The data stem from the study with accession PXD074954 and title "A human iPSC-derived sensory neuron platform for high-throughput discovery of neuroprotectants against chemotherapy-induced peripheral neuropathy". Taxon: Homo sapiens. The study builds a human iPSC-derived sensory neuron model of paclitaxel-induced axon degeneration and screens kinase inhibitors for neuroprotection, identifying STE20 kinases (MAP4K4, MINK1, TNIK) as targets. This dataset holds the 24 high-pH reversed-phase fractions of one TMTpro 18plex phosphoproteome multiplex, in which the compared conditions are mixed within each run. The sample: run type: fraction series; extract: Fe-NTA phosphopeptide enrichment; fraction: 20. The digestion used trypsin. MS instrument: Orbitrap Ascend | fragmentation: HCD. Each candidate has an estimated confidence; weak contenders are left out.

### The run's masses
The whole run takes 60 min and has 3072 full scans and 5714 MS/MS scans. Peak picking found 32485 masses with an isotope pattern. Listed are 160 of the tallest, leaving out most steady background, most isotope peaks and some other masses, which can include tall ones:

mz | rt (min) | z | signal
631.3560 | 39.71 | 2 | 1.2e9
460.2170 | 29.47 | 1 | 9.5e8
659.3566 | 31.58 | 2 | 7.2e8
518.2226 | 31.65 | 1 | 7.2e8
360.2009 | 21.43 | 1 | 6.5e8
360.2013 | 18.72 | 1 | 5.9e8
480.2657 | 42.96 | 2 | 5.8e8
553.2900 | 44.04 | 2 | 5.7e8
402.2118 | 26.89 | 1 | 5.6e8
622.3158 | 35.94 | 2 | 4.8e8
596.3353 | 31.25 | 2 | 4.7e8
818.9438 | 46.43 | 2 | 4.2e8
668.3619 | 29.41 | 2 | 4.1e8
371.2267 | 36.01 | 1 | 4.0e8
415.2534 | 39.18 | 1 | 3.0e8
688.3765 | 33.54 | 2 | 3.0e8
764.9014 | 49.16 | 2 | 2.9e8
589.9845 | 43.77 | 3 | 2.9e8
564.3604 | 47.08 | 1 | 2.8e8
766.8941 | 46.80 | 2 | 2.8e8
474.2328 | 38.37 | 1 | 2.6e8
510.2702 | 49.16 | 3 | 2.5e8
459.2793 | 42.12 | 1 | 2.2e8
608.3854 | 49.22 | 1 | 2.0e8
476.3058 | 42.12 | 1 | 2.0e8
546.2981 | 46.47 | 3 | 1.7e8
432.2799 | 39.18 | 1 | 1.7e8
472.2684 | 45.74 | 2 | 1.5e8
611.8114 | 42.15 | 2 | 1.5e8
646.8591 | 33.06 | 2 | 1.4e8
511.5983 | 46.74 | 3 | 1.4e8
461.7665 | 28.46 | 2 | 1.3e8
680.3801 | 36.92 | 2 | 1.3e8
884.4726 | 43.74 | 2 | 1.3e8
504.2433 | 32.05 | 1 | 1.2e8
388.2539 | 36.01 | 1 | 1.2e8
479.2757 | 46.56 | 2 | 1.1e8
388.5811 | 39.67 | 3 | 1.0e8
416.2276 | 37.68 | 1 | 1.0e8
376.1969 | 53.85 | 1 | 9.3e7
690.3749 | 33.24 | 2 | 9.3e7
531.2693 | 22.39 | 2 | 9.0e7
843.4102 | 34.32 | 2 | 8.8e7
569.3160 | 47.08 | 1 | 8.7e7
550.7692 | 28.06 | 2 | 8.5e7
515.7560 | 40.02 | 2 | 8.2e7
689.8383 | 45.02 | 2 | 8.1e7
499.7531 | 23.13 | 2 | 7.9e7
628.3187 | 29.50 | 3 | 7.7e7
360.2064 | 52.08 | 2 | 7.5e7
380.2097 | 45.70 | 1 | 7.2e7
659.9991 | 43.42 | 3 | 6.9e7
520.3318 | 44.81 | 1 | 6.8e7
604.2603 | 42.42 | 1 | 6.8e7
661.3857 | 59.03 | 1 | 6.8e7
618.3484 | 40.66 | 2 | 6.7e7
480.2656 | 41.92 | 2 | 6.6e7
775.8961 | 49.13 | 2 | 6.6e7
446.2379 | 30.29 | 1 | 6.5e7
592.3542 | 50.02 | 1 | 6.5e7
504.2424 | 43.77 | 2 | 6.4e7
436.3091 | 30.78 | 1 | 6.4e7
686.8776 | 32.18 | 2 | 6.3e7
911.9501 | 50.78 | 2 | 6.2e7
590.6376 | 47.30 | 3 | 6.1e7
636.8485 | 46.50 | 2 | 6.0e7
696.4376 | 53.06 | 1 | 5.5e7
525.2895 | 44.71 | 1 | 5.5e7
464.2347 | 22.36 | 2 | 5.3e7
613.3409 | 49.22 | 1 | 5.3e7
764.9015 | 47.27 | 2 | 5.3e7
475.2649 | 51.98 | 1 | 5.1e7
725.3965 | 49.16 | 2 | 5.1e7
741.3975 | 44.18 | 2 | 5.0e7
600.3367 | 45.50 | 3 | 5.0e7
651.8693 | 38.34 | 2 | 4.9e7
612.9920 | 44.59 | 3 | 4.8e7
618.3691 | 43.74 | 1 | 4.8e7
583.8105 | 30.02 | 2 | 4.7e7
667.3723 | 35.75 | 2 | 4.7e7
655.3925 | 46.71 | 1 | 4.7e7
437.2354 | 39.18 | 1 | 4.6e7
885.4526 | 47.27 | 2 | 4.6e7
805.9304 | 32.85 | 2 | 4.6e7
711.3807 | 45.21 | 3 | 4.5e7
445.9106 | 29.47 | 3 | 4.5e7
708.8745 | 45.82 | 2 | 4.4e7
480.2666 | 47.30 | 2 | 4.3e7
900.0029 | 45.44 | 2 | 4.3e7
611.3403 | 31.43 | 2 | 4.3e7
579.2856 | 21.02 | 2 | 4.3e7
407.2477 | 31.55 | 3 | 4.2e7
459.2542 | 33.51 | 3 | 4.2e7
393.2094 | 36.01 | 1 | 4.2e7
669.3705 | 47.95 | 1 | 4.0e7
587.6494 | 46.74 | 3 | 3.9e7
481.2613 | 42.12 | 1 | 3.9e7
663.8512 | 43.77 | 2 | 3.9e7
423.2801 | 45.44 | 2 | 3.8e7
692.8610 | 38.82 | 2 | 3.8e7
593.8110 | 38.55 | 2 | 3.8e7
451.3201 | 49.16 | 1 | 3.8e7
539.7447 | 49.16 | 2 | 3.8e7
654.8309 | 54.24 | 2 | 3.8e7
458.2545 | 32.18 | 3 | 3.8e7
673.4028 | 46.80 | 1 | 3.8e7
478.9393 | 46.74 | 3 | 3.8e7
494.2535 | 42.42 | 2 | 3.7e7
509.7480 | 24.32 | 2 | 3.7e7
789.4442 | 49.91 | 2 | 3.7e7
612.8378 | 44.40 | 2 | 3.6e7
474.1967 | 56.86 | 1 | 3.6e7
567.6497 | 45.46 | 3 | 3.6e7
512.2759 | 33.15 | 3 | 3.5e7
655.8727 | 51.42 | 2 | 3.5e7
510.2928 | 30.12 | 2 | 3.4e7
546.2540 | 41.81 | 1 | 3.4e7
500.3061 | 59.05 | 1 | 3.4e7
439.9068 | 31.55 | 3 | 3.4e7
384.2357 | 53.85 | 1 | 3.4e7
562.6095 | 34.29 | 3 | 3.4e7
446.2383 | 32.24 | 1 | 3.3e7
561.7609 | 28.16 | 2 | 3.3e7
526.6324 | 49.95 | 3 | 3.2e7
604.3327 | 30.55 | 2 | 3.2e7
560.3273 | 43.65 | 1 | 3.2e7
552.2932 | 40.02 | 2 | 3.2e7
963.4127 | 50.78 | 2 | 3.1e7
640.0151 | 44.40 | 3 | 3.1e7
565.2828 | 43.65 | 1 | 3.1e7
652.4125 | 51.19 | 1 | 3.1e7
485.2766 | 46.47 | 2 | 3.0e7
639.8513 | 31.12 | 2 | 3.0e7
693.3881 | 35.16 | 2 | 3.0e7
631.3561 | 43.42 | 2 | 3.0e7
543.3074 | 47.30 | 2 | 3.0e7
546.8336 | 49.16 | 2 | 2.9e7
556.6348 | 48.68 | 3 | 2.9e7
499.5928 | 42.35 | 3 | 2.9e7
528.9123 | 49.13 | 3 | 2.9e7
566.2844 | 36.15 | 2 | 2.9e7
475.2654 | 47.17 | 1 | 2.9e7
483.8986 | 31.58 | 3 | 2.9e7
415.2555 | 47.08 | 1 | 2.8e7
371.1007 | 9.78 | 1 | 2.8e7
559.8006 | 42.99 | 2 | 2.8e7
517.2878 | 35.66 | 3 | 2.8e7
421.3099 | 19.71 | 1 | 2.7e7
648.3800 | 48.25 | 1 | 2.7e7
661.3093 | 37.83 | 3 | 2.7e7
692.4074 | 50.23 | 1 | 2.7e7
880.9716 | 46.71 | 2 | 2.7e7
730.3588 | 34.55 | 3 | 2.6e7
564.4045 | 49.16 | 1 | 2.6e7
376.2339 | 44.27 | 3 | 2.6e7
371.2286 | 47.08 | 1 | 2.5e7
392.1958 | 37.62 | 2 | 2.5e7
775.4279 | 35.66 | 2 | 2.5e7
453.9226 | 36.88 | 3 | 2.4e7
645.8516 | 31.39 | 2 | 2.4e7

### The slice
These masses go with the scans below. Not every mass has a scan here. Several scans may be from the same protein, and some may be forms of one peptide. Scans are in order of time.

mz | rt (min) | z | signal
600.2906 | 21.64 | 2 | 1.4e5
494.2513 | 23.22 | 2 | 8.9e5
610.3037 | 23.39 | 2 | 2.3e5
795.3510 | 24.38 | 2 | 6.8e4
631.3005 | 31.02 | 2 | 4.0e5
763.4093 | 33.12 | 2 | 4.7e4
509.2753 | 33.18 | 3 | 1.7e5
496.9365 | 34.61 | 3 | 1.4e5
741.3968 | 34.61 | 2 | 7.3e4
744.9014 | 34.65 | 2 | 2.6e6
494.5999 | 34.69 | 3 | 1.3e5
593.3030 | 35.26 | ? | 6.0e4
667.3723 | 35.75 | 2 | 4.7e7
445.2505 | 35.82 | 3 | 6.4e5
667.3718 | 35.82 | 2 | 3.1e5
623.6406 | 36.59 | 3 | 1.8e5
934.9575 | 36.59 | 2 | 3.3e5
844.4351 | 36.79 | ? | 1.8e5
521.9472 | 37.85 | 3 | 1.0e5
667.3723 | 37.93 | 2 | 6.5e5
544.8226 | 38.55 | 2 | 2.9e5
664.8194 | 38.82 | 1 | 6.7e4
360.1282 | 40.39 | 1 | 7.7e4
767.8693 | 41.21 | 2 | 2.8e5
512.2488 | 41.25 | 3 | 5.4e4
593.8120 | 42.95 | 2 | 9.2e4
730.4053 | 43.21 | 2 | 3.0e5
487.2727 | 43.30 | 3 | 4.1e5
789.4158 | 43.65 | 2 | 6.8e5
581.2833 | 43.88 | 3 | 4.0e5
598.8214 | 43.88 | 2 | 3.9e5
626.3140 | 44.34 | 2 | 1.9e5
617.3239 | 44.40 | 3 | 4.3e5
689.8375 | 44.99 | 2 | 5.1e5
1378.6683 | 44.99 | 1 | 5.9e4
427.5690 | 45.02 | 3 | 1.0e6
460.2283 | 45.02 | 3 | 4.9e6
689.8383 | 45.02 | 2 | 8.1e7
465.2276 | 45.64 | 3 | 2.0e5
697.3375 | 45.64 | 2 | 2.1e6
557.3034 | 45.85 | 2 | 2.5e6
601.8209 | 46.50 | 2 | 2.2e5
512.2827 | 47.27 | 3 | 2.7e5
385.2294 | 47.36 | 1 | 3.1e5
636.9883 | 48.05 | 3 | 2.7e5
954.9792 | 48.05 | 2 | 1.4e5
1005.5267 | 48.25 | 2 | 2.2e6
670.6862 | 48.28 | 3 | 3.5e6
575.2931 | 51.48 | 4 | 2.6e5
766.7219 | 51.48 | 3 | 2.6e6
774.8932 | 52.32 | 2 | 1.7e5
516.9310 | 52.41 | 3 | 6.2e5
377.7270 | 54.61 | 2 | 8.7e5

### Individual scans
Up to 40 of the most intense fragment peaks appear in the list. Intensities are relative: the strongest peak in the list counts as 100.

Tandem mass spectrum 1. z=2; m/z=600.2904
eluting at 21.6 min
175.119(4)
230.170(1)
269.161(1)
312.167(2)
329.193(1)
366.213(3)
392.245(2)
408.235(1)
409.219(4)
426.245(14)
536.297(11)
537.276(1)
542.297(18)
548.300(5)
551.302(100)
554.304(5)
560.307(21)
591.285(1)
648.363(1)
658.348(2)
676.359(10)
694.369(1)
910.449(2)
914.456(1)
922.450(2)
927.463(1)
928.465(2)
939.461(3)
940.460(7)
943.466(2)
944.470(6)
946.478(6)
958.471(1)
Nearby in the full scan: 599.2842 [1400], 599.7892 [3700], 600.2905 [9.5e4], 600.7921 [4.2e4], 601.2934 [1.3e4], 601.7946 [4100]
Ion assignments: 175.119 y1+; 329.193 y3+; 426.245 y4+; 554.304 y5+; 392.245 b1+; 312.167 y3-NH3+; 408.235 y4-H2O+; 409.219 y4-NH3+; 537.276 y5-NH3+; 548.300 b3-H3PO4+; 676.359 b4-H3PO4+; 551.302 p-H3PO4++; 591.285 p-H2O++
Putative peptide: (tmtpro)-SS(ph)SQPPGR
Match confidence: weak, 55%
Other contenders: (tmtpro)-SSS(ph)QPPGR (weak, 40%)
Source protein: Inositol-trisphosphate 3-kinase B (ITPKB, P27987)

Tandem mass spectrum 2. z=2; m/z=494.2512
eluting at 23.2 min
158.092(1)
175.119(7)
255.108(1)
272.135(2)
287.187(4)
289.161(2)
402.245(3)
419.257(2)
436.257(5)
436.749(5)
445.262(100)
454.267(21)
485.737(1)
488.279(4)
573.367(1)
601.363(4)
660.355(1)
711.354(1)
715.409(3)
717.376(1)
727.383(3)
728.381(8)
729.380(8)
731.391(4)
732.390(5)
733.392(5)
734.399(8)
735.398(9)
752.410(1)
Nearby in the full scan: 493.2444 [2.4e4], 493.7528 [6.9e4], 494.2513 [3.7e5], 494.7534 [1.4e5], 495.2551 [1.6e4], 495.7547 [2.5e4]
Ion assignments: no ion series assigned
Putative peptide: none found

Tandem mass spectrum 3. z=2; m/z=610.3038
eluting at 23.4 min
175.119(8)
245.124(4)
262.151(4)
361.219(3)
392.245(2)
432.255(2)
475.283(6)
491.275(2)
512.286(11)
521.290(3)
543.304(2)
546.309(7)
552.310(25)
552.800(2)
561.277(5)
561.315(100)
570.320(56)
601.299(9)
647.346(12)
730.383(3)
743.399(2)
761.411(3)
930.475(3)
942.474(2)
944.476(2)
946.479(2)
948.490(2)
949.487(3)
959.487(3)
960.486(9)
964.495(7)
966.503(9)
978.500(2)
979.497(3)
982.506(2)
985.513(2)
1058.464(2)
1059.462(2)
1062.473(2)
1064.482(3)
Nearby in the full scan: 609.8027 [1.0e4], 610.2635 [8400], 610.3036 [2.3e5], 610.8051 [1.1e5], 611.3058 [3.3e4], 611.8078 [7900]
Ion assignments: 175.119 y1+; 262.151 y2+; 361.219 y3+; 432.255 y4+; 647.346 y6+; 392.245 b1+; 245.124 y2-NH3+; 730.383 y7-H3PO4+; 475.283 b2-H3PO4+; 761.411 b5-H3PO4+; 561.315 p-H3PO4++; 601.299 p-H2O++
Putative peptide: (tmtpro)-ST(ph)NTAVSR
Match confidence: strong, 95%
Source protein: Arginine and glutamate-rich protein 1 (ARGLU1, Q9NWB6)

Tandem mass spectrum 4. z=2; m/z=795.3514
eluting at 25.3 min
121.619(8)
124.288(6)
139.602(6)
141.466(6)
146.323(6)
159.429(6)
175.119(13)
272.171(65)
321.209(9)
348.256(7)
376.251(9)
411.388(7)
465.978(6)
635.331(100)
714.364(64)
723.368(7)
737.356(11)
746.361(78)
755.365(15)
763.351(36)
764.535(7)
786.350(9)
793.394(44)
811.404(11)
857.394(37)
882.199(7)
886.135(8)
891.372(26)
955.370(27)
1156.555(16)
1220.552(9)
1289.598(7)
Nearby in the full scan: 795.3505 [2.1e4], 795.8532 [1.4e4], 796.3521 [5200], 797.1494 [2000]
Ion assignments: 175.119 y1+; 272.171 y2+; 955.370 y9+; 376.251 b1+; 635.331 b4+; 857.394 y9-H3PO4+; 891.372 y9-CH4SO+; 1220.552 b11-H3PO4+; 348.256 a1+; 746.361 p-H3PO4++; 763.351 p-CH4SO++; 786.350 p-H2O++
Putative peptide: (tmtpro)-ASGDPGASGM(ox)S(ph)PR
Match confidence: moderate, 80%
Other contenders: (tmtpro)-ASGDPGAS(ph)GM(ox)SPR (very weak, 10%)
Source protein: Putative RNA-binding protein 15B (RBM15B, Q8NDT2)

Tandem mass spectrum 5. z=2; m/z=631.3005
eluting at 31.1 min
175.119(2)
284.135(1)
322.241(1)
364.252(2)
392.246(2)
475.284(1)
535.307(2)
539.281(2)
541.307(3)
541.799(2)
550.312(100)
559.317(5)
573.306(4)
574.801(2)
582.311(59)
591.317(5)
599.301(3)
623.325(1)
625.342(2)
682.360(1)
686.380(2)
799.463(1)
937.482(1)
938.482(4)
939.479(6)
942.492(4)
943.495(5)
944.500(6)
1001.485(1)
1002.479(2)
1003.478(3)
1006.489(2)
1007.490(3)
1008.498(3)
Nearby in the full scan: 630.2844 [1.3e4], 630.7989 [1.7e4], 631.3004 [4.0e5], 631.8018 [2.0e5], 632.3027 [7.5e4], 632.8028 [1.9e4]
Ion assignments: 175.119 y1+; 392.246 b1+; 539.281 b2+; 625.342 y6-H3PO4+; 475.284 b2-CH4SO+; 686.380 b4-CH4SO+; 799.463 b5-CH4SO+; 364.252 a1+; 582.311 p-H3PO4++; 599.301 p-CH4SO++
Putative peptide: (tmtpro)-SM(ox)PNLGS(ph)R
Match confidence: strong, 90%
Source protein: Adhesion G protein-coupled receptor L3 (ADGRL3, Q9HAR2)

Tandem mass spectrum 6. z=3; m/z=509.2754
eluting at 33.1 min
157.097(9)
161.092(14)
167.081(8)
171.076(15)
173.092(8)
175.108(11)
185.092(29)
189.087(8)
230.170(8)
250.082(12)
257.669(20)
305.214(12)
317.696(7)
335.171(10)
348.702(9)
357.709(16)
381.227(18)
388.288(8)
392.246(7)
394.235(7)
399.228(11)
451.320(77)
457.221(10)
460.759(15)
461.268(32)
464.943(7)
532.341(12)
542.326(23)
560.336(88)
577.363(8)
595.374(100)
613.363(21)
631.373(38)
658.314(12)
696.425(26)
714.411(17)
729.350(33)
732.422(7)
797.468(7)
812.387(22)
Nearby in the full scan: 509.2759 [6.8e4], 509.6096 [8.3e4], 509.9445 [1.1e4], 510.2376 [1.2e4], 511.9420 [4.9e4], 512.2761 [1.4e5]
Ion assignments: 451.320 y1+; 595.374 y3+; 696.425 y4+; 797.468 y5+; 392.246 b1+; 658.314 b3+; 729.350 b4+; 577.363 y3-H2O+; 461.268 b2-H3PO4+; 560.336 b3-H3PO4+; 631.373 b4-H3PO4+; 732.422 b5-H3PO4+; 812.387 b5-H2O+; 161.092 int TS-CO; 171.076 int TS-H2O; 173.092 int AT; 189.087 int TS; 305.214 intact tag
Putative peptide: (tmtpro)-SS(ph)VATTSGK(tmtpro)
Match confidence: strong, 95%
Source protein: Ubiquitin-associated protein 2-like (UBAP2L, Q14157)

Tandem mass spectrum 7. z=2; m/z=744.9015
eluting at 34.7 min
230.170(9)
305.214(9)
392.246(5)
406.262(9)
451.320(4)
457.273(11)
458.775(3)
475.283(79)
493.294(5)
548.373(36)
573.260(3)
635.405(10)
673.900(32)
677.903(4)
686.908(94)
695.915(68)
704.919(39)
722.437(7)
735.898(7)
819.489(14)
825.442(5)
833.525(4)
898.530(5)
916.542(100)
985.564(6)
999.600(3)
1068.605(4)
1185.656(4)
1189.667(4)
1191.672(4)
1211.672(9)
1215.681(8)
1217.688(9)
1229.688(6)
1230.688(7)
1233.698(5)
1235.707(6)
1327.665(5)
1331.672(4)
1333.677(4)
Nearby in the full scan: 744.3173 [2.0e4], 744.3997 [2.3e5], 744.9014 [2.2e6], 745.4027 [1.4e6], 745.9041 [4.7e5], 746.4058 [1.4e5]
Ion assignments: 451.320 y1+; 548.373 y2+; 635.405 y3+; 722.437 y4+; 819.489 y5+; 916.542 y6+; 458.775 y6++; 406.262 b1+; 573.260 b2+; 898.530 y6-H2O+; 985.564 y7-H3PO4+; 475.283 b2-H3PO4+; 695.915 p-H3PO4++; 735.898 p-H2O++; 305.214 intact tag
Putative peptide: (tmtpro)-TS(ph)PPSSPK(tmtpro)
Match confidence: very strong, 99%
Source protein: Choline-phosphate cytidylyltransferase B (PCYT1B, Q9Y5K3)

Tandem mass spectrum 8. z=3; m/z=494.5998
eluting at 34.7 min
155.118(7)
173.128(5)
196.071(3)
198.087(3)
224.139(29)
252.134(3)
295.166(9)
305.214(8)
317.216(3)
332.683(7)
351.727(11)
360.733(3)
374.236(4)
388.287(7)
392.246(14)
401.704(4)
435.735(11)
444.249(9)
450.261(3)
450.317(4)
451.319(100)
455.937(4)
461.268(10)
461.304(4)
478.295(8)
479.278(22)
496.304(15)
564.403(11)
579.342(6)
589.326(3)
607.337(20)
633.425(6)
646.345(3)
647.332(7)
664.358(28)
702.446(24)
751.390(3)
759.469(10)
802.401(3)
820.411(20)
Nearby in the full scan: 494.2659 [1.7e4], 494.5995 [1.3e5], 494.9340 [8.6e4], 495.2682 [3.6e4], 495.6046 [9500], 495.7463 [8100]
Ion assignments: 451.319 y1+; 564.403 y2+; 392.246 b1+; 479.278 b2+; 607.337 b3+; 664.358 b4+; 751.390 b5+; 633.425 y3-H3PO4+; 317.216 y3-H3PO4++; 360.733 y4-H3PO4++; 461.268 b2-H2O+; 589.326 b3-H2O+; 646.345 b4-H2O+; 647.332 b4-NH3+; 820.411 b6-H3PO4+; 579.342 a3+; 305.214 intact tag
Putative peptide: (tmtpro)-SSQGSS(ph)LK(tmtpro)
Match confidence: very strong, 99%
Source protein: Testis-expressed protein 2 (TEX2, Q8IWB9)

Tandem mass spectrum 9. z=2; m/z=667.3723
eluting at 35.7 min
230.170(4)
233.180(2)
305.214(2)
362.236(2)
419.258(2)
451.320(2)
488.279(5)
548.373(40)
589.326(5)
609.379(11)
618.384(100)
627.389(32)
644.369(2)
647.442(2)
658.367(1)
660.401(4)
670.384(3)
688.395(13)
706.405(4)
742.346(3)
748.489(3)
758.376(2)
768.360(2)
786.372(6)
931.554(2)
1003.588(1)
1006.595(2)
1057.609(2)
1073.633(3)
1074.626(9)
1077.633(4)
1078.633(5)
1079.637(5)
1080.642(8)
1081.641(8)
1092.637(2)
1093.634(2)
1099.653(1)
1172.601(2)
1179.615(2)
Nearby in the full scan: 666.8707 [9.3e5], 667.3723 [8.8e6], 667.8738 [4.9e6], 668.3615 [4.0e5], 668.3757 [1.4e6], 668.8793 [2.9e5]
Ion assignments: 451.320 y1+; 548.373 y2+; 647.442 y3+; 748.489 y4+; 362.236 b1+; 419.258 b2+; 786.372 b5+; 488.279 b3-H3PO4+; 589.326 b4-H3PO4+; 688.395 b5-H3PO4+; 768.360 b5-H2O+; 758.376 a5+; 618.384 p-H3PO4++; 658.367 p-H2O++; 305.214 intact tag
Putative peptide: (tmtpro)-GGS(ph)TVPK(tmtpro)
Match confidence: very strong, 99%
Source protein: Zinc transporter SLC39A7 (SLC39A7, Q92504)

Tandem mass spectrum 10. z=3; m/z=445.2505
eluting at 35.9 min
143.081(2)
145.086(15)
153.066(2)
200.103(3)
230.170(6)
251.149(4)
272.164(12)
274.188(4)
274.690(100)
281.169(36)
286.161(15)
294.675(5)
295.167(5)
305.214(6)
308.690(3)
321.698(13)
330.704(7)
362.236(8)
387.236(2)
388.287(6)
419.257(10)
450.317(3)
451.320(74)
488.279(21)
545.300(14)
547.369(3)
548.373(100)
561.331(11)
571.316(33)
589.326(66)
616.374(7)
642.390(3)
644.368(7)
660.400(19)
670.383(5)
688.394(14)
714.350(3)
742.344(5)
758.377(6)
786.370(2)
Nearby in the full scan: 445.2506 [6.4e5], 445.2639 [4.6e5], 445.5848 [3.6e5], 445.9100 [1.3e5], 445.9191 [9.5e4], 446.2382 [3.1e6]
Same neutral mass as scan 9, in a different charge state and at about the same time. Shared peaks include scan 9's b1+, b2+, b5+, y1+ and y2+.
Ion assignments: 451.320 y1+; 548.373 y2+; 274.690 y2++; 362.236 b1+; 419.257 b2+; 786.370 b5+; 488.279 b3-H3PO4+; 589.326 b4-H3PO4+; 688.394 b5-H3PO4+; 758.377 a5+; 305.214 intact tag
Putative peptide: (tmtpro)-GGS(ph)TVPK(tmtpro)
Match confidence: strong, 90%
Other contenders: (tmtpro)-GGST(ph)VPK(tmtpro) (very weak, 5%)
Source protein: Zinc transporter SLC39A7 (SLC39A7, Q92504)

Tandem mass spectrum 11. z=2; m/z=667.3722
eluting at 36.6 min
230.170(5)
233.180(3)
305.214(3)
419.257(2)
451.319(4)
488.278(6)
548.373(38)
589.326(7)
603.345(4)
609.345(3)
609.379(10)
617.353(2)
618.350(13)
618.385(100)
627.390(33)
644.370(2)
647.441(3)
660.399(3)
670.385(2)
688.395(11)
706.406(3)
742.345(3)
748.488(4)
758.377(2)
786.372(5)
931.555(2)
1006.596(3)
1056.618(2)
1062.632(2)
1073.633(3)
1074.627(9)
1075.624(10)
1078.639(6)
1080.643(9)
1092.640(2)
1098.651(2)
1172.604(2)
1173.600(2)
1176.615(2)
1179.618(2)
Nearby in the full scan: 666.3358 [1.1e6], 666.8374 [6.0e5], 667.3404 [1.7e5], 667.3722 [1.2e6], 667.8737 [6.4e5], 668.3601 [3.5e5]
The same neutral mass as scan 10, at another charge. The peaks in common include that scan's b2+, b5+, y1+ and y2+.
Ion assignments: 451.319 y1+; 548.373 y2+; 647.441 y3+; 748.488 y4+; 419.257 b2+; 786.372 b5+; 488.278 b3-H3PO4+; 589.326 b4-H3PO4+; 688.395 b5-H3PO4+; 758.377 a5+; 618.385 p-H3PO4++; 305.214 intact tag
Putative peptide: (tmtpro)-GGS(ph)TVPK(tmtpro)
Match confidence: strong, 95%
Source protein: Zinc transporter SLC39A7 (SLC39A7, Q92504)

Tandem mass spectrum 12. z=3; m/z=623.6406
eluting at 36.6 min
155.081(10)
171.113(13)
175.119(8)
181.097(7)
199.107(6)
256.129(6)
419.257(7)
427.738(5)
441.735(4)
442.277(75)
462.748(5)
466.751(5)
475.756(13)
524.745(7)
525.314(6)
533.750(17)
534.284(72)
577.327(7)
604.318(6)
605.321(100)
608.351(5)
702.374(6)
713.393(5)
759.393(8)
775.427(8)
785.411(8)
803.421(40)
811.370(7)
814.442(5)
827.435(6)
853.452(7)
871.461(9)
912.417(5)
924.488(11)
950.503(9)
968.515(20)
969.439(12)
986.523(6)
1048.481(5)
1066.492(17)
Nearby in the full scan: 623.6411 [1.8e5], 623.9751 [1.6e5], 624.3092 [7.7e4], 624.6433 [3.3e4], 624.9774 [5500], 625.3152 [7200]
Ion assignments: 175.119 y1+; 442.277 y4+; 811.370 y7+; 912.417 y8+; 969.439 y9+; 1066.492 y10+; 533.750 y10++; 419.257 b1+; 534.284 b2+; 605.321 b3+; 702.374 b4+; 803.421 b5+; 525.314 y5-H3PO4+; 713.393 y7-H3PO4+; 814.442 y8-H3PO4+; 871.461 y9-H3PO4+; 968.515 y10-H3PO4+; 1048.481 y10-H2O+; 524.745 y10-H2O++; 785.411 b5-H2O+; 577.327 a3+; 775.427 a5+; 155.081 int PG; 171.113 int GL; 181.097 int PT-H2O; 199.107 int PT; 256.129 int TPG
Putative peptide: (tmtpro)-NDAPTPGTSTT(ph)PGLR
Match confidence: strong, 95%
Source protein: Transducin-like enhancer protein 3 (TLE3, Q04726)

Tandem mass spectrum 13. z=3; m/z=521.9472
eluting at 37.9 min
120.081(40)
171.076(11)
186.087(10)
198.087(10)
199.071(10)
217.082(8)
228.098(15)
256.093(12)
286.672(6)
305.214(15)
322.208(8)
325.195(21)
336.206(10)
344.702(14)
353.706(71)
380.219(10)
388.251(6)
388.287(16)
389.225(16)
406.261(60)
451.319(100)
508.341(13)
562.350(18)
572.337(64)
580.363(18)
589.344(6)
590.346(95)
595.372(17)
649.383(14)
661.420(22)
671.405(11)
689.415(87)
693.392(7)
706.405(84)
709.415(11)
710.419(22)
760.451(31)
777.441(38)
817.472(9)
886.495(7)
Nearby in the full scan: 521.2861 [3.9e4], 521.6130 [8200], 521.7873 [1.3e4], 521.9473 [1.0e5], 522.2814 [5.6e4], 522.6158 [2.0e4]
Ion assignments: 451.319 y1+; 580.363 y2+; 406.261 b1+; 590.346 b3+; 689.415 b4+; 760.451 b5+; 817.472 b6+; 649.383 y3-H3PO4+; 325.195 y3-H3PO4++; 706.405 y4-H3PO4+; 353.706 y4-H3PO4++; 777.441 y5-H3PO4+; 389.225 y5-H3PO4++; 572.337 b3-H2O+; 671.405 b4-H2O+; 886.495 b7-H3PO4+; 562.350 a3+; 661.420 a4+; 305.214 intact tag
Putative peptide: (tmtpro)-TPSVAGS(ph)EK(tmtpro)
Match confidence: very strong, 99%
Source protein: Junctional cadherin 5-associated protein (JCAD, Q9P266)

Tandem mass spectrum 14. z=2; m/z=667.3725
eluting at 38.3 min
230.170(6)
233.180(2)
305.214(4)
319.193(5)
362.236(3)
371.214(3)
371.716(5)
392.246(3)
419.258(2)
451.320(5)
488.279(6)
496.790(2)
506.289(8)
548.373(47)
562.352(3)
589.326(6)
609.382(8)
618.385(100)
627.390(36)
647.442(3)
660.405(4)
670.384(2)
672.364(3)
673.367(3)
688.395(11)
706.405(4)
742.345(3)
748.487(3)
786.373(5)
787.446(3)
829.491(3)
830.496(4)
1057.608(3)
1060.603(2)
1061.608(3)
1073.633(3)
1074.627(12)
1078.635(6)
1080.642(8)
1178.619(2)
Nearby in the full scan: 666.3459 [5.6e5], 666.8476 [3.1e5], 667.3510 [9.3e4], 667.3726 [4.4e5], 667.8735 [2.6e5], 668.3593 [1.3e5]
Same precursor as scan 9, but 3 min later. Recurring here: scan 9's b1+, b2+, b5+, y1+, y2+, y3+ and y4+.
Ion assignments: 451.320 y1+; 548.373 y2+; 647.442 y3+; 748.487 y4+; 362.236 b1+; 419.258 b2+; 786.373 b5+; 488.279 b3-H3PO4+; 589.326 b4-H3PO4+; 688.395 b5-H3PO4+; 618.385 p-H3PO4++; 305.214 intact tag
Putative peptide: (tmtpro)-GGS(ph)TVPK(tmtpro)
Match confidence: moderate, 65%
Other contenders: (tmtpro)-GGST(ph)VPK(tmtpro) (very weak, 35%)
Source protein: Zinc transporter SLC39A7 (SLC39A7, Q92504)

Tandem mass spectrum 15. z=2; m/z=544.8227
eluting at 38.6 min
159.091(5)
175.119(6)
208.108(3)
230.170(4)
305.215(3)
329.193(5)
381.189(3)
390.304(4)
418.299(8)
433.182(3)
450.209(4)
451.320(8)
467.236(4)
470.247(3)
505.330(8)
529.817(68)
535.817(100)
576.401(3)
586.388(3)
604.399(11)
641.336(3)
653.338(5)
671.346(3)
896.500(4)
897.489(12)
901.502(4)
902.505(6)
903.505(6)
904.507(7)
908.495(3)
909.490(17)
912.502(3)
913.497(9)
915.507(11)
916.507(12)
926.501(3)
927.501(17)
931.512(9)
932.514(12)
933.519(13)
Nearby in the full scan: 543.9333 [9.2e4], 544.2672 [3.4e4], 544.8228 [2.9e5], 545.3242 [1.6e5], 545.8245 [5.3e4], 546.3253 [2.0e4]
Ion assignments: 175.119 y1+; 329.193 y3+; 671.346 y7+; 418.299 b1+; 505.330 b2+; 604.399 b3+; 381.189 y4-NH3+; 467.236 y5-H2O+; 653.338 y7-H2O+; 586.388 b3-H2O+; 390.304 a1+; 576.401 a3+; 535.817 p-H2O++; 305.215 intact tag
Putative peptide: (tmtpro)-ISVSS(-h2o)PGR
Match confidence: moderate, 75%
Other contenders: (tmtpro)-ISVS(-h2o)SPGR (very weak, 10%)
Source protein: Protein phosphatase 1 regulatory subunit 37 (PPP1R37, O75864)

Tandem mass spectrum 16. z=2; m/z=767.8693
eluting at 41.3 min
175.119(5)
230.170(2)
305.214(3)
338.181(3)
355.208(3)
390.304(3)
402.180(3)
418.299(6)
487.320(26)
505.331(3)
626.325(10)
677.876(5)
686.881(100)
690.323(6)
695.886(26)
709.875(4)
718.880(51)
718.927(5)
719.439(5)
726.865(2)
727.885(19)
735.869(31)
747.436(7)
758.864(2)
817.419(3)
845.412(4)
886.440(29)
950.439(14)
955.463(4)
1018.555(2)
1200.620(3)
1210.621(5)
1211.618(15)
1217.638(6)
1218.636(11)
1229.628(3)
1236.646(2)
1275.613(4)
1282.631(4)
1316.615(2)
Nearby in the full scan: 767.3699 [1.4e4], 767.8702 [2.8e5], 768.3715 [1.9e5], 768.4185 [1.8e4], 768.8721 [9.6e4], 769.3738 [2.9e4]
Ion assignments: 175.119 y1+; 690.323 y6+; 950.439 y8+; 418.299 b1+; 845.412 b4+; 355.208 y3-CH4SO+; 402.180 y3-NH3+; 626.325 y6-CH4SO+; 886.440 y8-CH4SO+; 487.320 b2-H3PO4+; 747.436 b4-H3PO4+; 1018.555 b7-H3PO4+; 390.304 a1+; 817.419 a4+; 718.880 p-H3PO4++; 735.869 p-CH4SO++; 758.864 p-H2O++; 305.214 intact tag
Putative peptide: (tmtpro)-LS(ph)PYPSSPM(ox)R
Match confidence: very strong, 99%
Source protein: WD repeat-containing protein 47 (WDR47, O94967)

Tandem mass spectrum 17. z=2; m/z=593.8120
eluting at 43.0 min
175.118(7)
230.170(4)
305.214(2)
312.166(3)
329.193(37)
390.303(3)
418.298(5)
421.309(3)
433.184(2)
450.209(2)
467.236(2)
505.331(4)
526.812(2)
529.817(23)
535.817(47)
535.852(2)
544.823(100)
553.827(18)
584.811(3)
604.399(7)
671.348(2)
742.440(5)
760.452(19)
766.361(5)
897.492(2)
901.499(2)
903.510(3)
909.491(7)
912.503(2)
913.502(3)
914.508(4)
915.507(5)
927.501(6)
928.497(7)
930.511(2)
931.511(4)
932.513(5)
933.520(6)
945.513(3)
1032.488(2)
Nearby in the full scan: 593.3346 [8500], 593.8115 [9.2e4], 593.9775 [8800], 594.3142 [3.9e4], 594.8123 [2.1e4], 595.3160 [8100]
Ion assignments: 175.118 y1+; 329.193 y3+; 418.298 b1+; 505.331 b2+; 604.399 b3+; 312.166 y3-NH3+; 671.348 y7-H3PO4+; 760.452 b5-H3PO4+; 390.303 a1+; 544.823 p-H3PO4++; 584.811 p-H2O++; 305.214 intact tag
Putative peptide: (tmtpro)-ISVSS(ph)PGR
Match confidence: strong, 90%
Other contenders: (tmtpro)-ISVS(ph)SPGR (very weak, 5%)
Source protein: Protein phosphatase 1 regulatory subunit 37 (PPP1R37, O75864)

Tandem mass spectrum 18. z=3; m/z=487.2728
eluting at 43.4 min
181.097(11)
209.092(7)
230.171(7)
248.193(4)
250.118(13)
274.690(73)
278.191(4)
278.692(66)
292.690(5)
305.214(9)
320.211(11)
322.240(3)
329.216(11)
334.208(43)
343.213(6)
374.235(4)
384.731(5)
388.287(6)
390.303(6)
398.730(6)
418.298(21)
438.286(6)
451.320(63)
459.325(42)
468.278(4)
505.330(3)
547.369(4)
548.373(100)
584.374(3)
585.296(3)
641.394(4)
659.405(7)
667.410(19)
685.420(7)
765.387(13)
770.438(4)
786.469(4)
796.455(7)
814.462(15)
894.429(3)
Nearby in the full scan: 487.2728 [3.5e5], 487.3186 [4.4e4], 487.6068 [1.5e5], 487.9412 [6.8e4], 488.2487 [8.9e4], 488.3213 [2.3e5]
Ion assignments: 451.320 y1+; 548.373 y2+; 274.690 y2++; 418.298 b1+; 585.296 b2+; 659.405 y3-H2O+; 584.374 b3-H3PO4+; 685.420 b4-H3PO4+; 765.387 b4-H2O+; 814.462 b5-H3PO4+; 894.429 b5-H2O+; 390.303 a1+; 305.214 intact tag
Putative peptide: (tmtpro)-LS(ph)PTEPK(tmtpro)
Match confidence: very strong, 99%
Source protein: Secretory carrier-associated membrane protein 3 (SCAMP3, O14828)

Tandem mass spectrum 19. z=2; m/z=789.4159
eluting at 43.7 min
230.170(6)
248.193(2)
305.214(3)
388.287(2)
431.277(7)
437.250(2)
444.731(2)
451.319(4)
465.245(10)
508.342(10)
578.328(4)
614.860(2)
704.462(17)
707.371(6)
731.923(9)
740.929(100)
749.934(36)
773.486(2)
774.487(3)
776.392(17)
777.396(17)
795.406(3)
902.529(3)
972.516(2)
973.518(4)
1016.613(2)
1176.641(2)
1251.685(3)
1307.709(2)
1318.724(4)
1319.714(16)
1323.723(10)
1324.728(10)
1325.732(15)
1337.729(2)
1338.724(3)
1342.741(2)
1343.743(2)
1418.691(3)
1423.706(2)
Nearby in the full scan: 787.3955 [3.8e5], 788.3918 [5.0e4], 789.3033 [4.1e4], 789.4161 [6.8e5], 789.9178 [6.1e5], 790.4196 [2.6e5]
Ion assignments: 451.319 y1+; 508.342 y2+; 704.462 y4+; 465.245 b1+; 578.328 b2+; 707.371 b3+; 773.486 y5-H3PO4+; 902.529 y6-H3PO4+; 776.392 b4-H3PO4+; 972.516 b6-H3PO4+; 437.250 a1+; 305.214 intact tag
Putative peptide: (tmtpro)-C(cam)LES(ph)PVGK(tmtpro)
Match confidence: very strong, 99%
Source protein: Isoform 2 of Casein kinase I isoform alpha (CSNK1A1, P48729-2)

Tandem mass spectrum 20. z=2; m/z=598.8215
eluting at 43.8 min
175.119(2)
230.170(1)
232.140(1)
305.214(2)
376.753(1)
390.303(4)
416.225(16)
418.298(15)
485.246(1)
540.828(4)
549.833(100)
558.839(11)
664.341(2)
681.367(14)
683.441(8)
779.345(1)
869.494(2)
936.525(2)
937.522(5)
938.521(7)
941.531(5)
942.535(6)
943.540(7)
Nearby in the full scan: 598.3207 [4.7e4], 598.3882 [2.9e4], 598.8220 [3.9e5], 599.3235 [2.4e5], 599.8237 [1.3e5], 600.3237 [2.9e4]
Ion assignments: 175.119 y1+; 232.140 y2+; 416.225 y4+; 779.345 y7+; 418.298 b1+; 485.246 y5-H3PO4+; 681.367 y7-H3PO4+; 683.441 b4-H3PO4+; 390.303 a1+; 549.833 p-H3PO4++; 305.214 intact tag
Putative peptide: (tmtpro)-LPVS(ph)PSGR
Match confidence: very strong, 99%
Source protein: Ankyrin-2 (ANK2, Q01484)

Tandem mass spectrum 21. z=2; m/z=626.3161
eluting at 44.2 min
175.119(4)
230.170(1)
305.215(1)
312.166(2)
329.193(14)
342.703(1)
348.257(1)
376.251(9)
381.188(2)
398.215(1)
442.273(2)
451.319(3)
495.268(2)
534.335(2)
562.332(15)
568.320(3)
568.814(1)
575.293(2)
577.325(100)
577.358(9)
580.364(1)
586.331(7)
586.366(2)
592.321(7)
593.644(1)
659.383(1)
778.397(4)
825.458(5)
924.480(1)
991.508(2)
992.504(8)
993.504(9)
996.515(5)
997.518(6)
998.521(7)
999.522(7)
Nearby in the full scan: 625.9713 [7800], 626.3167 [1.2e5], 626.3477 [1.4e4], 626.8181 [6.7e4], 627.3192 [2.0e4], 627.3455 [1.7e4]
Ion assignments: 175.119 y1+; 329.193 y3+; 376.251 b1+; 562.332 b2+; 659.383 b3+; 312.166 y3-NH3+; 398.215 y4-H3PO4+; 495.268 y5-H3PO4+; 592.321 y6-H3PO4+; 778.397 y7-H3PO4+; 825.458 b5-H3PO4+; 348.257 a1+; 534.335 a2+; 577.325 p-H3PO4++; 305.215 intact tag
Putative peptide: (tmtpro)-AWPPS(ph)PGR
Match confidence: very strong, 99%
Source protein: Junctional cadherin 5-associated protein (JCAD, Q9P266)

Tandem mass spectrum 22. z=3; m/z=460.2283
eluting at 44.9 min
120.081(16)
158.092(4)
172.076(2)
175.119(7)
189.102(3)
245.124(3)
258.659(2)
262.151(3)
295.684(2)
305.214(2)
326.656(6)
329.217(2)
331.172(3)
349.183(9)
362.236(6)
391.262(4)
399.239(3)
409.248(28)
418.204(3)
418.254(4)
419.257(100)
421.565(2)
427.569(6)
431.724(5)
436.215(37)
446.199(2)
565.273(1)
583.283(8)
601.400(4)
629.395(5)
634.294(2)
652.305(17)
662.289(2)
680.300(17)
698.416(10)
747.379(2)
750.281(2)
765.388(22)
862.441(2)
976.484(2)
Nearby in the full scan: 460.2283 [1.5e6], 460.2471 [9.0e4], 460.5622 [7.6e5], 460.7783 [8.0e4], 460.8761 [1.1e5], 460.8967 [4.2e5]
Ion assignments: 175.119 y1+; 262.151 y2+; 349.183 y3+; 436.215 y4+; 583.283 y5+; 750.281 y6+; 362.236 b1+; 419.257 b2+; 629.395 b4+; 158.092 y1-NH3+; 245.124 y2-NH3+; 331.172 y3-H2O+; 418.204 y4-H2O+; 565.273 y5-H2O+; 652.305 y6-H3PO4+; 326.656 y6-H3PO4++; 765.388 y7-H3PO4+; 862.441 y8-H3PO4+; 431.724 y8-H3PO4++; 698.416 b5-H3PO4+; 391.262 a2+; 601.400 a4+; 427.569 p-H3PO4+++; 120.081 immonium F; 305.214 intact tag
Putative peptide: (tmtpro)-GGPIS(ph)FSSSR
Match confidence: very strong, 98%
Source protein: Myosin-10 (MYH10, P35580)

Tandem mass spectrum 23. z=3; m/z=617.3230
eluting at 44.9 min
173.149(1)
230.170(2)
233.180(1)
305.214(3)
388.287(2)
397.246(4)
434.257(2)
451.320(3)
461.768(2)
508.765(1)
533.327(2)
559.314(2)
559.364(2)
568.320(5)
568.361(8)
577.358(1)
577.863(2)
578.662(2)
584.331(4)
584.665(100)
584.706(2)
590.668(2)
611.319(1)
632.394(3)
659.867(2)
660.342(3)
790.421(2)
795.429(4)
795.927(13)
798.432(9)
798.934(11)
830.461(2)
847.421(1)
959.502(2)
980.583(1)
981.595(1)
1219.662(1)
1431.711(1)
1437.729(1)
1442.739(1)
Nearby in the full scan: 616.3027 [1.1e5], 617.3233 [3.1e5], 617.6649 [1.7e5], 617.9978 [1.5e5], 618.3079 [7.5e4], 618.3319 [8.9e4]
Ion assignments: 451.320 y1+; 397.246 y4++; 461.768 y5++; 434.257 b1+; 533.327 b2+; 632.394 b3+; 1219.662 y8-H3PO4+; 659.867 y9-H3PO4++; 830.461 b5-H3PO4+; 959.502 b6-H3PO4+; 584.665 p-H3PO4+++; 611.319 p-H2O+++; 305.214 intact tag
Putative peptide: (tmtpro)-EVVES(ph)EGERK(tmtpro)
Match confidence: strong, 90%
Source protein: SWI/SNF complex subunit SMARCC2 (SMARCC2, Q8TAQ2)

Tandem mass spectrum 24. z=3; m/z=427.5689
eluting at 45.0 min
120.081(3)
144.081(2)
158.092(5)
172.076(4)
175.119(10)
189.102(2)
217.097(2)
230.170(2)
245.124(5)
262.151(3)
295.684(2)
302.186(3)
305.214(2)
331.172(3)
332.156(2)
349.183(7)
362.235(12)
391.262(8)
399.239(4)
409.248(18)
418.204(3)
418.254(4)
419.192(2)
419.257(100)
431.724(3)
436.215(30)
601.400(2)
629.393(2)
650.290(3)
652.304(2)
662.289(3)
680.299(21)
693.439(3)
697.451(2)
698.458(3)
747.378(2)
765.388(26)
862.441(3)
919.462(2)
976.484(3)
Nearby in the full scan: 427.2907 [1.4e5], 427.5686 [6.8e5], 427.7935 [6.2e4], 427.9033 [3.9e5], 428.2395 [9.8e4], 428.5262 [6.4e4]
Compared with scan 22, this peptide measures about 97.98 Da lighter. Recurring here: that scan's b1+, b2+, b4+, y1+, y2+, y3+ and y4+. Shifted by that mass: scan 22's y6+ to 652.304.
Ion assignments: 175.119 y1+; 262.151 y2+; 349.183 y3+; 436.215 y4+; 652.304 y6+; 765.388 y7+; 862.441 y8+; 431.724 y8++; 919.462 y9+; 362.235 b1+; 419.257 b2+; 629.393 b4+; 158.092 y1-NH3+; 245.124 y2-NH3+; 331.172 y3-H2O+; 332.156 y3-NH3+; 418.204 y4-H2O+; 419.192 y4-NH3+; 747.378 y7-H2O+; 391.262 a2+; 601.400 a4+; 189.102 int S(-h2o)F-CO; 217.097 int S(-h2o)F; 120.081 immonium F; 305.214 intact tag
Putative peptide: (tmtpro)-GGPIS(-h2o)FSSSR
Match confidence: strong, 85%
Source protein: Myosin-10 (MYH10, P35580)

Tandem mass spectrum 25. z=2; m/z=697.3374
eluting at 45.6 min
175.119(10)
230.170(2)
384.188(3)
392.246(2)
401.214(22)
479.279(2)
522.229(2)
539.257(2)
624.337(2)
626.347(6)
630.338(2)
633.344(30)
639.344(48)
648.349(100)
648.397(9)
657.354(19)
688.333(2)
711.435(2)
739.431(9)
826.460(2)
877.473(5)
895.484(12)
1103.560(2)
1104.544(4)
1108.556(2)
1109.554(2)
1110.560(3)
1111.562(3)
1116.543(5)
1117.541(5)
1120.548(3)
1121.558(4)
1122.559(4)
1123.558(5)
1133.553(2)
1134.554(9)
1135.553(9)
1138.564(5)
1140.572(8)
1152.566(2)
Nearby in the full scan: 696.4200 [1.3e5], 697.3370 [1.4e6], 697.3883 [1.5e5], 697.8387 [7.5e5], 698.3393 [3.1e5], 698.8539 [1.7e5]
Ion assignments: 175.119 y1+; 401.214 y3+; 392.246 b1+; 479.279 b2+; 626.347 b3+; 739.431 b4+; 826.460 b5+; 384.188 y3-NH3+; 895.484 b6-H3PO4+; 711.435 a4+; 648.349 p-H3PO4++; 688.333 p-H2O++
Putative peptide: (tmtpro)-SSFLSS(ph)PER
Match confidence: very strong, 98%
Source protein: C2 domain-containing protein 3 (C2CD3, Q4AC94)

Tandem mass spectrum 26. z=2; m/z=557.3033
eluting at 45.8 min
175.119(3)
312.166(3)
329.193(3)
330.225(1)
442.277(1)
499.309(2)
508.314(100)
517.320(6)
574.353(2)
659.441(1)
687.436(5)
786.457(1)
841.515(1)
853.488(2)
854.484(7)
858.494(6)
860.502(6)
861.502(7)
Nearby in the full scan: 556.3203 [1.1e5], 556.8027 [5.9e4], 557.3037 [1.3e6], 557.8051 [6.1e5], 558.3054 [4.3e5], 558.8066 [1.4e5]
Ion assignments: 175.119 y1+; 329.193 y3+; 442.277 y4+; 312.166 y3-NH3+; 574.353 b3-H3PO4+; 687.436 b4-H3PO4+; 841.515 b6-H3PO4+; 508.314 p-H3PO4++
Putative peptide: (tmtpro)-S(ph)LSLPGR
Match confidence: weak, 55%
Other contenders: (tmtpro)-SLS(ph)LPGR (weak, 40%)
Source protein: Isoform 2 of Synaptopodin-2 (SYNPO2, Q9UMS6-2)

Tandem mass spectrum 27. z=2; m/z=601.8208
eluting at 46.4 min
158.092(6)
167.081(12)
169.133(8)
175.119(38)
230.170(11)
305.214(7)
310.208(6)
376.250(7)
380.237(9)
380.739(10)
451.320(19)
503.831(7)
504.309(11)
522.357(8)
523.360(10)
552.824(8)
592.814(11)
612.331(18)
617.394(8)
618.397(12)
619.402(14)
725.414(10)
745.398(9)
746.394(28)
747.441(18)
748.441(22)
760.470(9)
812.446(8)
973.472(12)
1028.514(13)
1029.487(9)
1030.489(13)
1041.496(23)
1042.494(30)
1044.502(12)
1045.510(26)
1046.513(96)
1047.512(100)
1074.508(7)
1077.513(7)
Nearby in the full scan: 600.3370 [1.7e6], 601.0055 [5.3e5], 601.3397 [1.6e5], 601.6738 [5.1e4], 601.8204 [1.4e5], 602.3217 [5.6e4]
Ion assignments: 175.119 y1+; 612.331 b3+; 725.414 b4+; 812.446 b5+; 1028.514 b7+; 158.092 y1-NH3+; 592.814 p-H2O++; 305.214 intact tag
Putative peptide: (tmtpro)-SGYLSSER
Match confidence: moderate, 70%
Source protein: Ezrin (EZR, P15311), if the peptide is right

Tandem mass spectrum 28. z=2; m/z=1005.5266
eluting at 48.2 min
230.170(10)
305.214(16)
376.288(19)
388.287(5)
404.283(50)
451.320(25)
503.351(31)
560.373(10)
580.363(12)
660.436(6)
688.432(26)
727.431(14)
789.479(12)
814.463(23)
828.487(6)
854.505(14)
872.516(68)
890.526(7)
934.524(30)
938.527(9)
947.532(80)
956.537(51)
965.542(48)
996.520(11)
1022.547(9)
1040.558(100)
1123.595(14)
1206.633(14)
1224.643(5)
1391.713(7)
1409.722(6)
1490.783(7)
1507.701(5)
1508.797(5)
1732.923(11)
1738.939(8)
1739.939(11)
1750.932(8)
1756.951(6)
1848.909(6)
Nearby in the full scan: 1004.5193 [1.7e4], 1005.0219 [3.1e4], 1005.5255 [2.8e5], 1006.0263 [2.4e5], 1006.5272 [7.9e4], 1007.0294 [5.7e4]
Ion assignments: 451.320 y1+; 580.363 y2+; 727.431 y3+; 814.463 y4+; 1040.558 y6+; 1507.701 y10+; 404.283 b1+; 503.351 b2+; 560.373 b3+; 688.432 b4+; 789.479 b5+; 1022.547 y6-H2O+; 1123.595 y7-H3PO4+; 1224.643 y8-H3PO4+; 1409.722 y10-H3PO4+; 1508.797 y11-H3PO4+; 872.516 b6-H3PO4+; 376.288 a1+; 660.436 a4+; 956.537 p-H3PO4++; 996.520 p-H2O++; 305.214 intact tag
Putative peptide: (tmtpro)-VVGQTT(ph)PESFEK(tmtpro)
Match confidence: very strong, 99%
Source protein: A-kinase anchor protein 12 (AKAP12, Q02952)

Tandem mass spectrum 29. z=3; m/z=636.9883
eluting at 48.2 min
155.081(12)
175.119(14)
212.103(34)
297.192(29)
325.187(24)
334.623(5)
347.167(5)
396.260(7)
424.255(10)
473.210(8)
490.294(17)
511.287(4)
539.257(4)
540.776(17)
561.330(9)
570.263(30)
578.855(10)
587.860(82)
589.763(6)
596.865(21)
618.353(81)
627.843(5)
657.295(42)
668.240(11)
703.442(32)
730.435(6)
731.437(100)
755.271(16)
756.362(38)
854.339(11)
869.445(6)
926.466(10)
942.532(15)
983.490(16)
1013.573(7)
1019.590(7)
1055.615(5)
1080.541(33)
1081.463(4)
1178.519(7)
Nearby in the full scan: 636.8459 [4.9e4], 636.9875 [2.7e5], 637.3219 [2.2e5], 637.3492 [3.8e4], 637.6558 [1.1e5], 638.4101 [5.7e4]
Ion assignments: 175.119 y1+; 347.167 y3+; 668.240 y6+; 334.623 y6++; 755.271 y7+; 854.339 y8+; 1081.463 y11+; 1178.519 y12+; 589.763 y12++; 490.294 b2+; 561.330 b3+; 618.353 b4+; 731.437 b5+; 942.532 b8+; 1055.615 b9+; 473.210 y5-H3PO4+; 570.263 y6-H3PO4+; 657.295 y7-H3PO4+; 756.362 y8-H3PO4+; 869.445 y9-H3PO4+; 926.466 y10-H3PO4+; 983.490 y11-H3PO4+; 1080.541 y12-H3PO4+; 540.776 y12-H3PO4++; 703.442 a5+; 155.081 int PG; 212.103 int PGG; 325.187 int GLPG; 424.255 int PGGLV; 511.287 int PGGLVS
Putative peptide: (tmtpro)-GQAGLPGGLVSPGS(ph)GDR
Match confidence: very strong, 99%
Source protein: Junctional cadherin 5-associated protein (JCAD, Q9P266)

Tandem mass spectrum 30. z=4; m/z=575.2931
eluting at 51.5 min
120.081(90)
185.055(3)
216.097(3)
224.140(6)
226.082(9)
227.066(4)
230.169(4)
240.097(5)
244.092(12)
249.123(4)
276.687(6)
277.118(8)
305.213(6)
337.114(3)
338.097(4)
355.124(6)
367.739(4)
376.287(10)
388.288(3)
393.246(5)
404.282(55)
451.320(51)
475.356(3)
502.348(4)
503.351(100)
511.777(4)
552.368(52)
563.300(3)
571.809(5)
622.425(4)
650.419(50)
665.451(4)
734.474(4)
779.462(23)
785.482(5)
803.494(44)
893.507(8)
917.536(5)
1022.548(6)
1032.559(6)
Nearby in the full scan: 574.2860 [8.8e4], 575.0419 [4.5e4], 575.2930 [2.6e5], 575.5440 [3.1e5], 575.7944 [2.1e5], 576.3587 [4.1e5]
Ion assignments: 451.320 y1+; 552.368 y2+; 276.687 y2++; 665.451 y3+; 404.282 b1+; 503.351 b2+; 650.419 b3+; 779.462 b4+; 893.507 b5+; 1022.548 b6+; 734.474 y4-H3PO4+; 367.739 y4-H3PO4++; 376.287 a1+; 475.356 a2+; 622.425 a3+; 216.097 int EN-CO; 226.082 int EN-H2O; 244.092 int EN; 249.123 int FE-CO; 277.118 int FE; 120.081 immonium F; 305.213 intact tag
Putative peptide: (tmtpro)-VVFENEQDNSS(ph)LTK(tmtpro)
Match confidence: strong, 95%
Source protein: Bridge-like lipid transfer protein family member 1 (BLTP1, Q2LD37)

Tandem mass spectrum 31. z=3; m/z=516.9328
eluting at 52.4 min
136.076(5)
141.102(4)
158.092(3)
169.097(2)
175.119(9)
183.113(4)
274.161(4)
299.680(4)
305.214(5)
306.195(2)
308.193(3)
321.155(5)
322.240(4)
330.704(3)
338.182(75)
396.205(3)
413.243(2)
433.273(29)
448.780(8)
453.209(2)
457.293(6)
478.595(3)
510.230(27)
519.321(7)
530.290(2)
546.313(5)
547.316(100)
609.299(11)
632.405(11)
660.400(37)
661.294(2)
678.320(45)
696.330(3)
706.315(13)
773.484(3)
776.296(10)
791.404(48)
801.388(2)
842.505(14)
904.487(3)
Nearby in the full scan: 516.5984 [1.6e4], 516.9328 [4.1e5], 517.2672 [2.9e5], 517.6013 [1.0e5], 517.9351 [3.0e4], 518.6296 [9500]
Ion assignments: 175.119 y1+; 338.182 y2+; 453.209 y3+; 510.230 y4+; 609.299 y5+; 776.296 y6+; 433.273 b1+; 547.316 b2+; 660.400 b3+; 773.484 b4+; 158.092 y1-NH3+; 321.155 y2-NH3+; 678.320 y6-H3PO4+; 791.404 y7-H3PO4+; 396.205 y7-H3PO4++; 904.487 y8-H3PO4+; 530.290 b2-NH3+; 842.505 b5-H3PO4+; 519.321 a2+; 632.405 a3+; 136.076 immonium Y; 305.214 intact tag
Putative peptide: (tmtpro)-QNLLS(ph)VGDYR
Match confidence: strong, 90%
Source protein: SWI/SNF-related matrix-associated actin-dependent regulator of chromatin subfamily A member 5 (SMARCA5, O60264)

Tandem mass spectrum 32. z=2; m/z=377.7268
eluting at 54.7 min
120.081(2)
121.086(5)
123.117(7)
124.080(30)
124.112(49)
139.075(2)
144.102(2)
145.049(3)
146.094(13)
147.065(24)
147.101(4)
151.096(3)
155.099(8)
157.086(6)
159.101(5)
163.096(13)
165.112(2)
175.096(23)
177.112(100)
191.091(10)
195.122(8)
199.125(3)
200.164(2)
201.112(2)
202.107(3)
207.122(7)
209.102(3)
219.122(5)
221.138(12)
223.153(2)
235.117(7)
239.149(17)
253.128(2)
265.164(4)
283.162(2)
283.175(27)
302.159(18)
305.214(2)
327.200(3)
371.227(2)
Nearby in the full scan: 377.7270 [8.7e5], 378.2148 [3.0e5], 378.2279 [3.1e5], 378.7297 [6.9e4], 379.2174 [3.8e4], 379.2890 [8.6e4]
Ion assignments: no ion series assigned
Putative peptide: no peptide assigned

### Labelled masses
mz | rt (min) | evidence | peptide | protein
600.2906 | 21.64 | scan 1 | (tmtpro)-SS(ph)SQPPGR (site uncertain) | ITPKB
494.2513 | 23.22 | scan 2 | unlabelled | -
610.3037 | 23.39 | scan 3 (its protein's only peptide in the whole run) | (tmtpro)-ST(ph)NTAVSR | ARGLU1 (rests on one peptide)
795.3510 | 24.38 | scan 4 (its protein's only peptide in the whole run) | (tmtpro)-ASGDPGASGM(ox)S(ph)PR (site uncertain) | RBM15B (rests on one peptide)
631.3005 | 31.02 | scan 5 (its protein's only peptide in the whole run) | (tmtpro)-SM(ox)PNLGS(ph)R | ADGRL3 (rests on one peptide)
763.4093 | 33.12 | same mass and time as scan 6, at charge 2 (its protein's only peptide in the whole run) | (tmtpro)-SS(ph)VATTSGK(tmtpro) | UBAP2L (rests on one peptide)
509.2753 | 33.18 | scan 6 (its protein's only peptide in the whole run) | (tmtpro)-SS(ph)VATTSGK(tmtpro) | UBAP2L (rests on one peptide)
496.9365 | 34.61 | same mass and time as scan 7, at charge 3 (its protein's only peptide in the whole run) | (tmtpro)-TS(ph)PPSSPK(tmtpro) | PCYT1B (rests on one peptide)
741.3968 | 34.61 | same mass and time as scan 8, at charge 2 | (tmtpro)-SSQGSS(ph)LK(tmtpro) | TEX2
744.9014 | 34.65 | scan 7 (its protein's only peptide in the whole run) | (tmtpro)-TS(ph)PPSSPK(tmtpro) | PCYT1B (rests on one peptide)
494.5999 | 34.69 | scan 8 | (tmtpro)-SSQGSS(ph)LK(tmtpro) | TEX2
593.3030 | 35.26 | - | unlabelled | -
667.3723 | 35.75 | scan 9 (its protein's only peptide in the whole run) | (tmtpro)-GGS(ph)TVPK(tmtpro) | SLC39A7 (rests on one peptide)
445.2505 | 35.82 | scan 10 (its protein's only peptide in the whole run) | (tmtpro)-GGS(ph)TVPK(tmtpro) (site uncertain) | SLC39A7 (rests on one peptide)
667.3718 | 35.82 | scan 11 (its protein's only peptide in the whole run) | (tmtpro)-GGS(ph)TVPK(tmtpro) | SLC39A7 (rests on one peptide)
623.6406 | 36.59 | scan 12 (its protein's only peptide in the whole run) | (tmtpro)-NDAPTPGTSTT(ph)PGLR | TLE3 (rests on one peptide)
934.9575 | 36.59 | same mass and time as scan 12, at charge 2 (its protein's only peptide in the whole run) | (tmtpro)-NDAPTPGTSTT(ph)PGLR | TLE3 (rests on one peptide)
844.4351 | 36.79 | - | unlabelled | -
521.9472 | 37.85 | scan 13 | (tmtpro)-TPSVAGS(ph)EK(tmtpro) | JCAD
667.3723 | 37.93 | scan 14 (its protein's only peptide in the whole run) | (tmtpro)-GGS(ph)TVPK(tmtpro) (site uncertain) | SLC39A7 (rests on one peptide)
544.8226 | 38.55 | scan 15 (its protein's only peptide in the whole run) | (tmtpro)-ISVSS(-h2o)PGR (site uncertain) | PPP1R37 (rests on one peptide)
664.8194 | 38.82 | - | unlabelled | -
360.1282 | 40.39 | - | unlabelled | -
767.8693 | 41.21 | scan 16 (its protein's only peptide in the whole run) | (tmtpro)-LS(ph)PYPSSPM(ox)R | WDR47 (rests on one peptide)
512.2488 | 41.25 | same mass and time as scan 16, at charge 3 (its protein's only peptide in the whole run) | (tmtpro)-LS(ph)PYPSSPM(ox)R | WDR47 (rests on one peptide)
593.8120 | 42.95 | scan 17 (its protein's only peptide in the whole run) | (tmtpro)-ISVSS(ph)PGR (site uncertain) | PPP1R37 (rests on one peptide)
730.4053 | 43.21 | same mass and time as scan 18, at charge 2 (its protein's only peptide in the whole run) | (tmtpro)-LS(ph)PTEPK(tmtpro) | SCAMP3 (rests on one peptide)
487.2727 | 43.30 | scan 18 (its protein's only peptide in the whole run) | (tmtpro)-LS(ph)PTEPK(tmtpro) | SCAMP3 (rests on one peptide)
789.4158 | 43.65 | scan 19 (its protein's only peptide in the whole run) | (tmtpro)-C(cam)LES(ph)PVGK(tmtpro) | CSNK1A1 (rests on one peptide)
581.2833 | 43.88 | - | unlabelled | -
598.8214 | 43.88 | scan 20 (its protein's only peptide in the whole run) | (tmtpro)-LPVS(ph)PSGR | ANK2 (rests on one peptide)
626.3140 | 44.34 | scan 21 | (tmtpro)-AWPPS(ph)PGR | JCAD
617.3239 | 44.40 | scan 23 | (tmtpro)-EVVES(ph)EGERK(tmtpro) | SMARCC2
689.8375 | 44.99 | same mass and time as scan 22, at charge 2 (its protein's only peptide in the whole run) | (tmtpro)-GGPIS(ph)FSSSR | MYH10 (rests on one peptide)
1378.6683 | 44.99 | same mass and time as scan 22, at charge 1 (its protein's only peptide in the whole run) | (tmtpro)-GGPIS(ph)FSSSR | MYH10 (rests on one peptide)
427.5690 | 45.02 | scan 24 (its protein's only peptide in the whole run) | (tmtpro)-GGPIS(-h2o)FSSSR | MYH10 (rests on one peptide)
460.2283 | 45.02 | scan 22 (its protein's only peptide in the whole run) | (tmtpro)-GGPIS(ph)FSSSR | MYH10 (rests on one peptide)
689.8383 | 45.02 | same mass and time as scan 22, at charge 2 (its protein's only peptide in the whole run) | (tmtpro)-GGPIS(ph)FSSSR | MYH10 (rests on one peptide)
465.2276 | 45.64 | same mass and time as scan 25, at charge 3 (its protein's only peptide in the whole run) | (tmtpro)-SSFLSS(ph)PER | C2CD3 (rests on one peptide)
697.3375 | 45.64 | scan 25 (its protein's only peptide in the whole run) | (tmtpro)-SSFLSS(ph)PER | C2CD3 (rests on one peptide)
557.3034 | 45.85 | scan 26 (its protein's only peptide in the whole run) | (tmtpro)-S(ph)LSLPGR (site uncertain) | SYNPO2 (rests on one peptide)
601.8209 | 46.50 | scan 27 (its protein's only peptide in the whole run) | (tmtpro)-SGYLSSER (uncertain) | EZR, if the peptide is right (rests on one peptide)
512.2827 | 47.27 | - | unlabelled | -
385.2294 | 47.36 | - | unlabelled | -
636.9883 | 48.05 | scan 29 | (tmtpro)-GQAGLPGGLVSPGS(ph)GDR | JCAD
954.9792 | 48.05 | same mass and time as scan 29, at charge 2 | (tmtpro)-GQAGLPGGLVSPGS(ph)GDR | JCAD
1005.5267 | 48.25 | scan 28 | (tmtpro)-VVGQTT(ph)PESFEK(tmtpro) | AKAP12
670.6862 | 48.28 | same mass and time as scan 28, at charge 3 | (tmtpro)-VVGQTT(ph)PESFEK(tmtpro) | AKAP12
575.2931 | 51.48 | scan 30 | (tmtpro)-VVFENEQDNSS(ph)LTK(tmtpro) | BLTP1
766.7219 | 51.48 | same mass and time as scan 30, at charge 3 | (tmtpro)-VVFENEQDNSS(ph)LTK(tmtpro) | BLTP1
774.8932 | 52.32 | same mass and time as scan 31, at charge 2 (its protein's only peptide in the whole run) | (tmtpro)-QNLLS(ph)VGDYR | SMARCA5 (rests on one peptide)
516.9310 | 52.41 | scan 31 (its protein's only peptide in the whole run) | (tmtpro)-QNLLS(ph)VGDYR | SMARCA5 (rests on one peptide)
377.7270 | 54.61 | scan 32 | unlabelled | -

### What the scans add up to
- Scans 13, 21 and 29: 3 peptides of Junctional cadherin 5-associated protein (JCAD, Q9P266). These scans cover residues 927-934, 1223-1231 and 1294-1310 of its 1359 residues.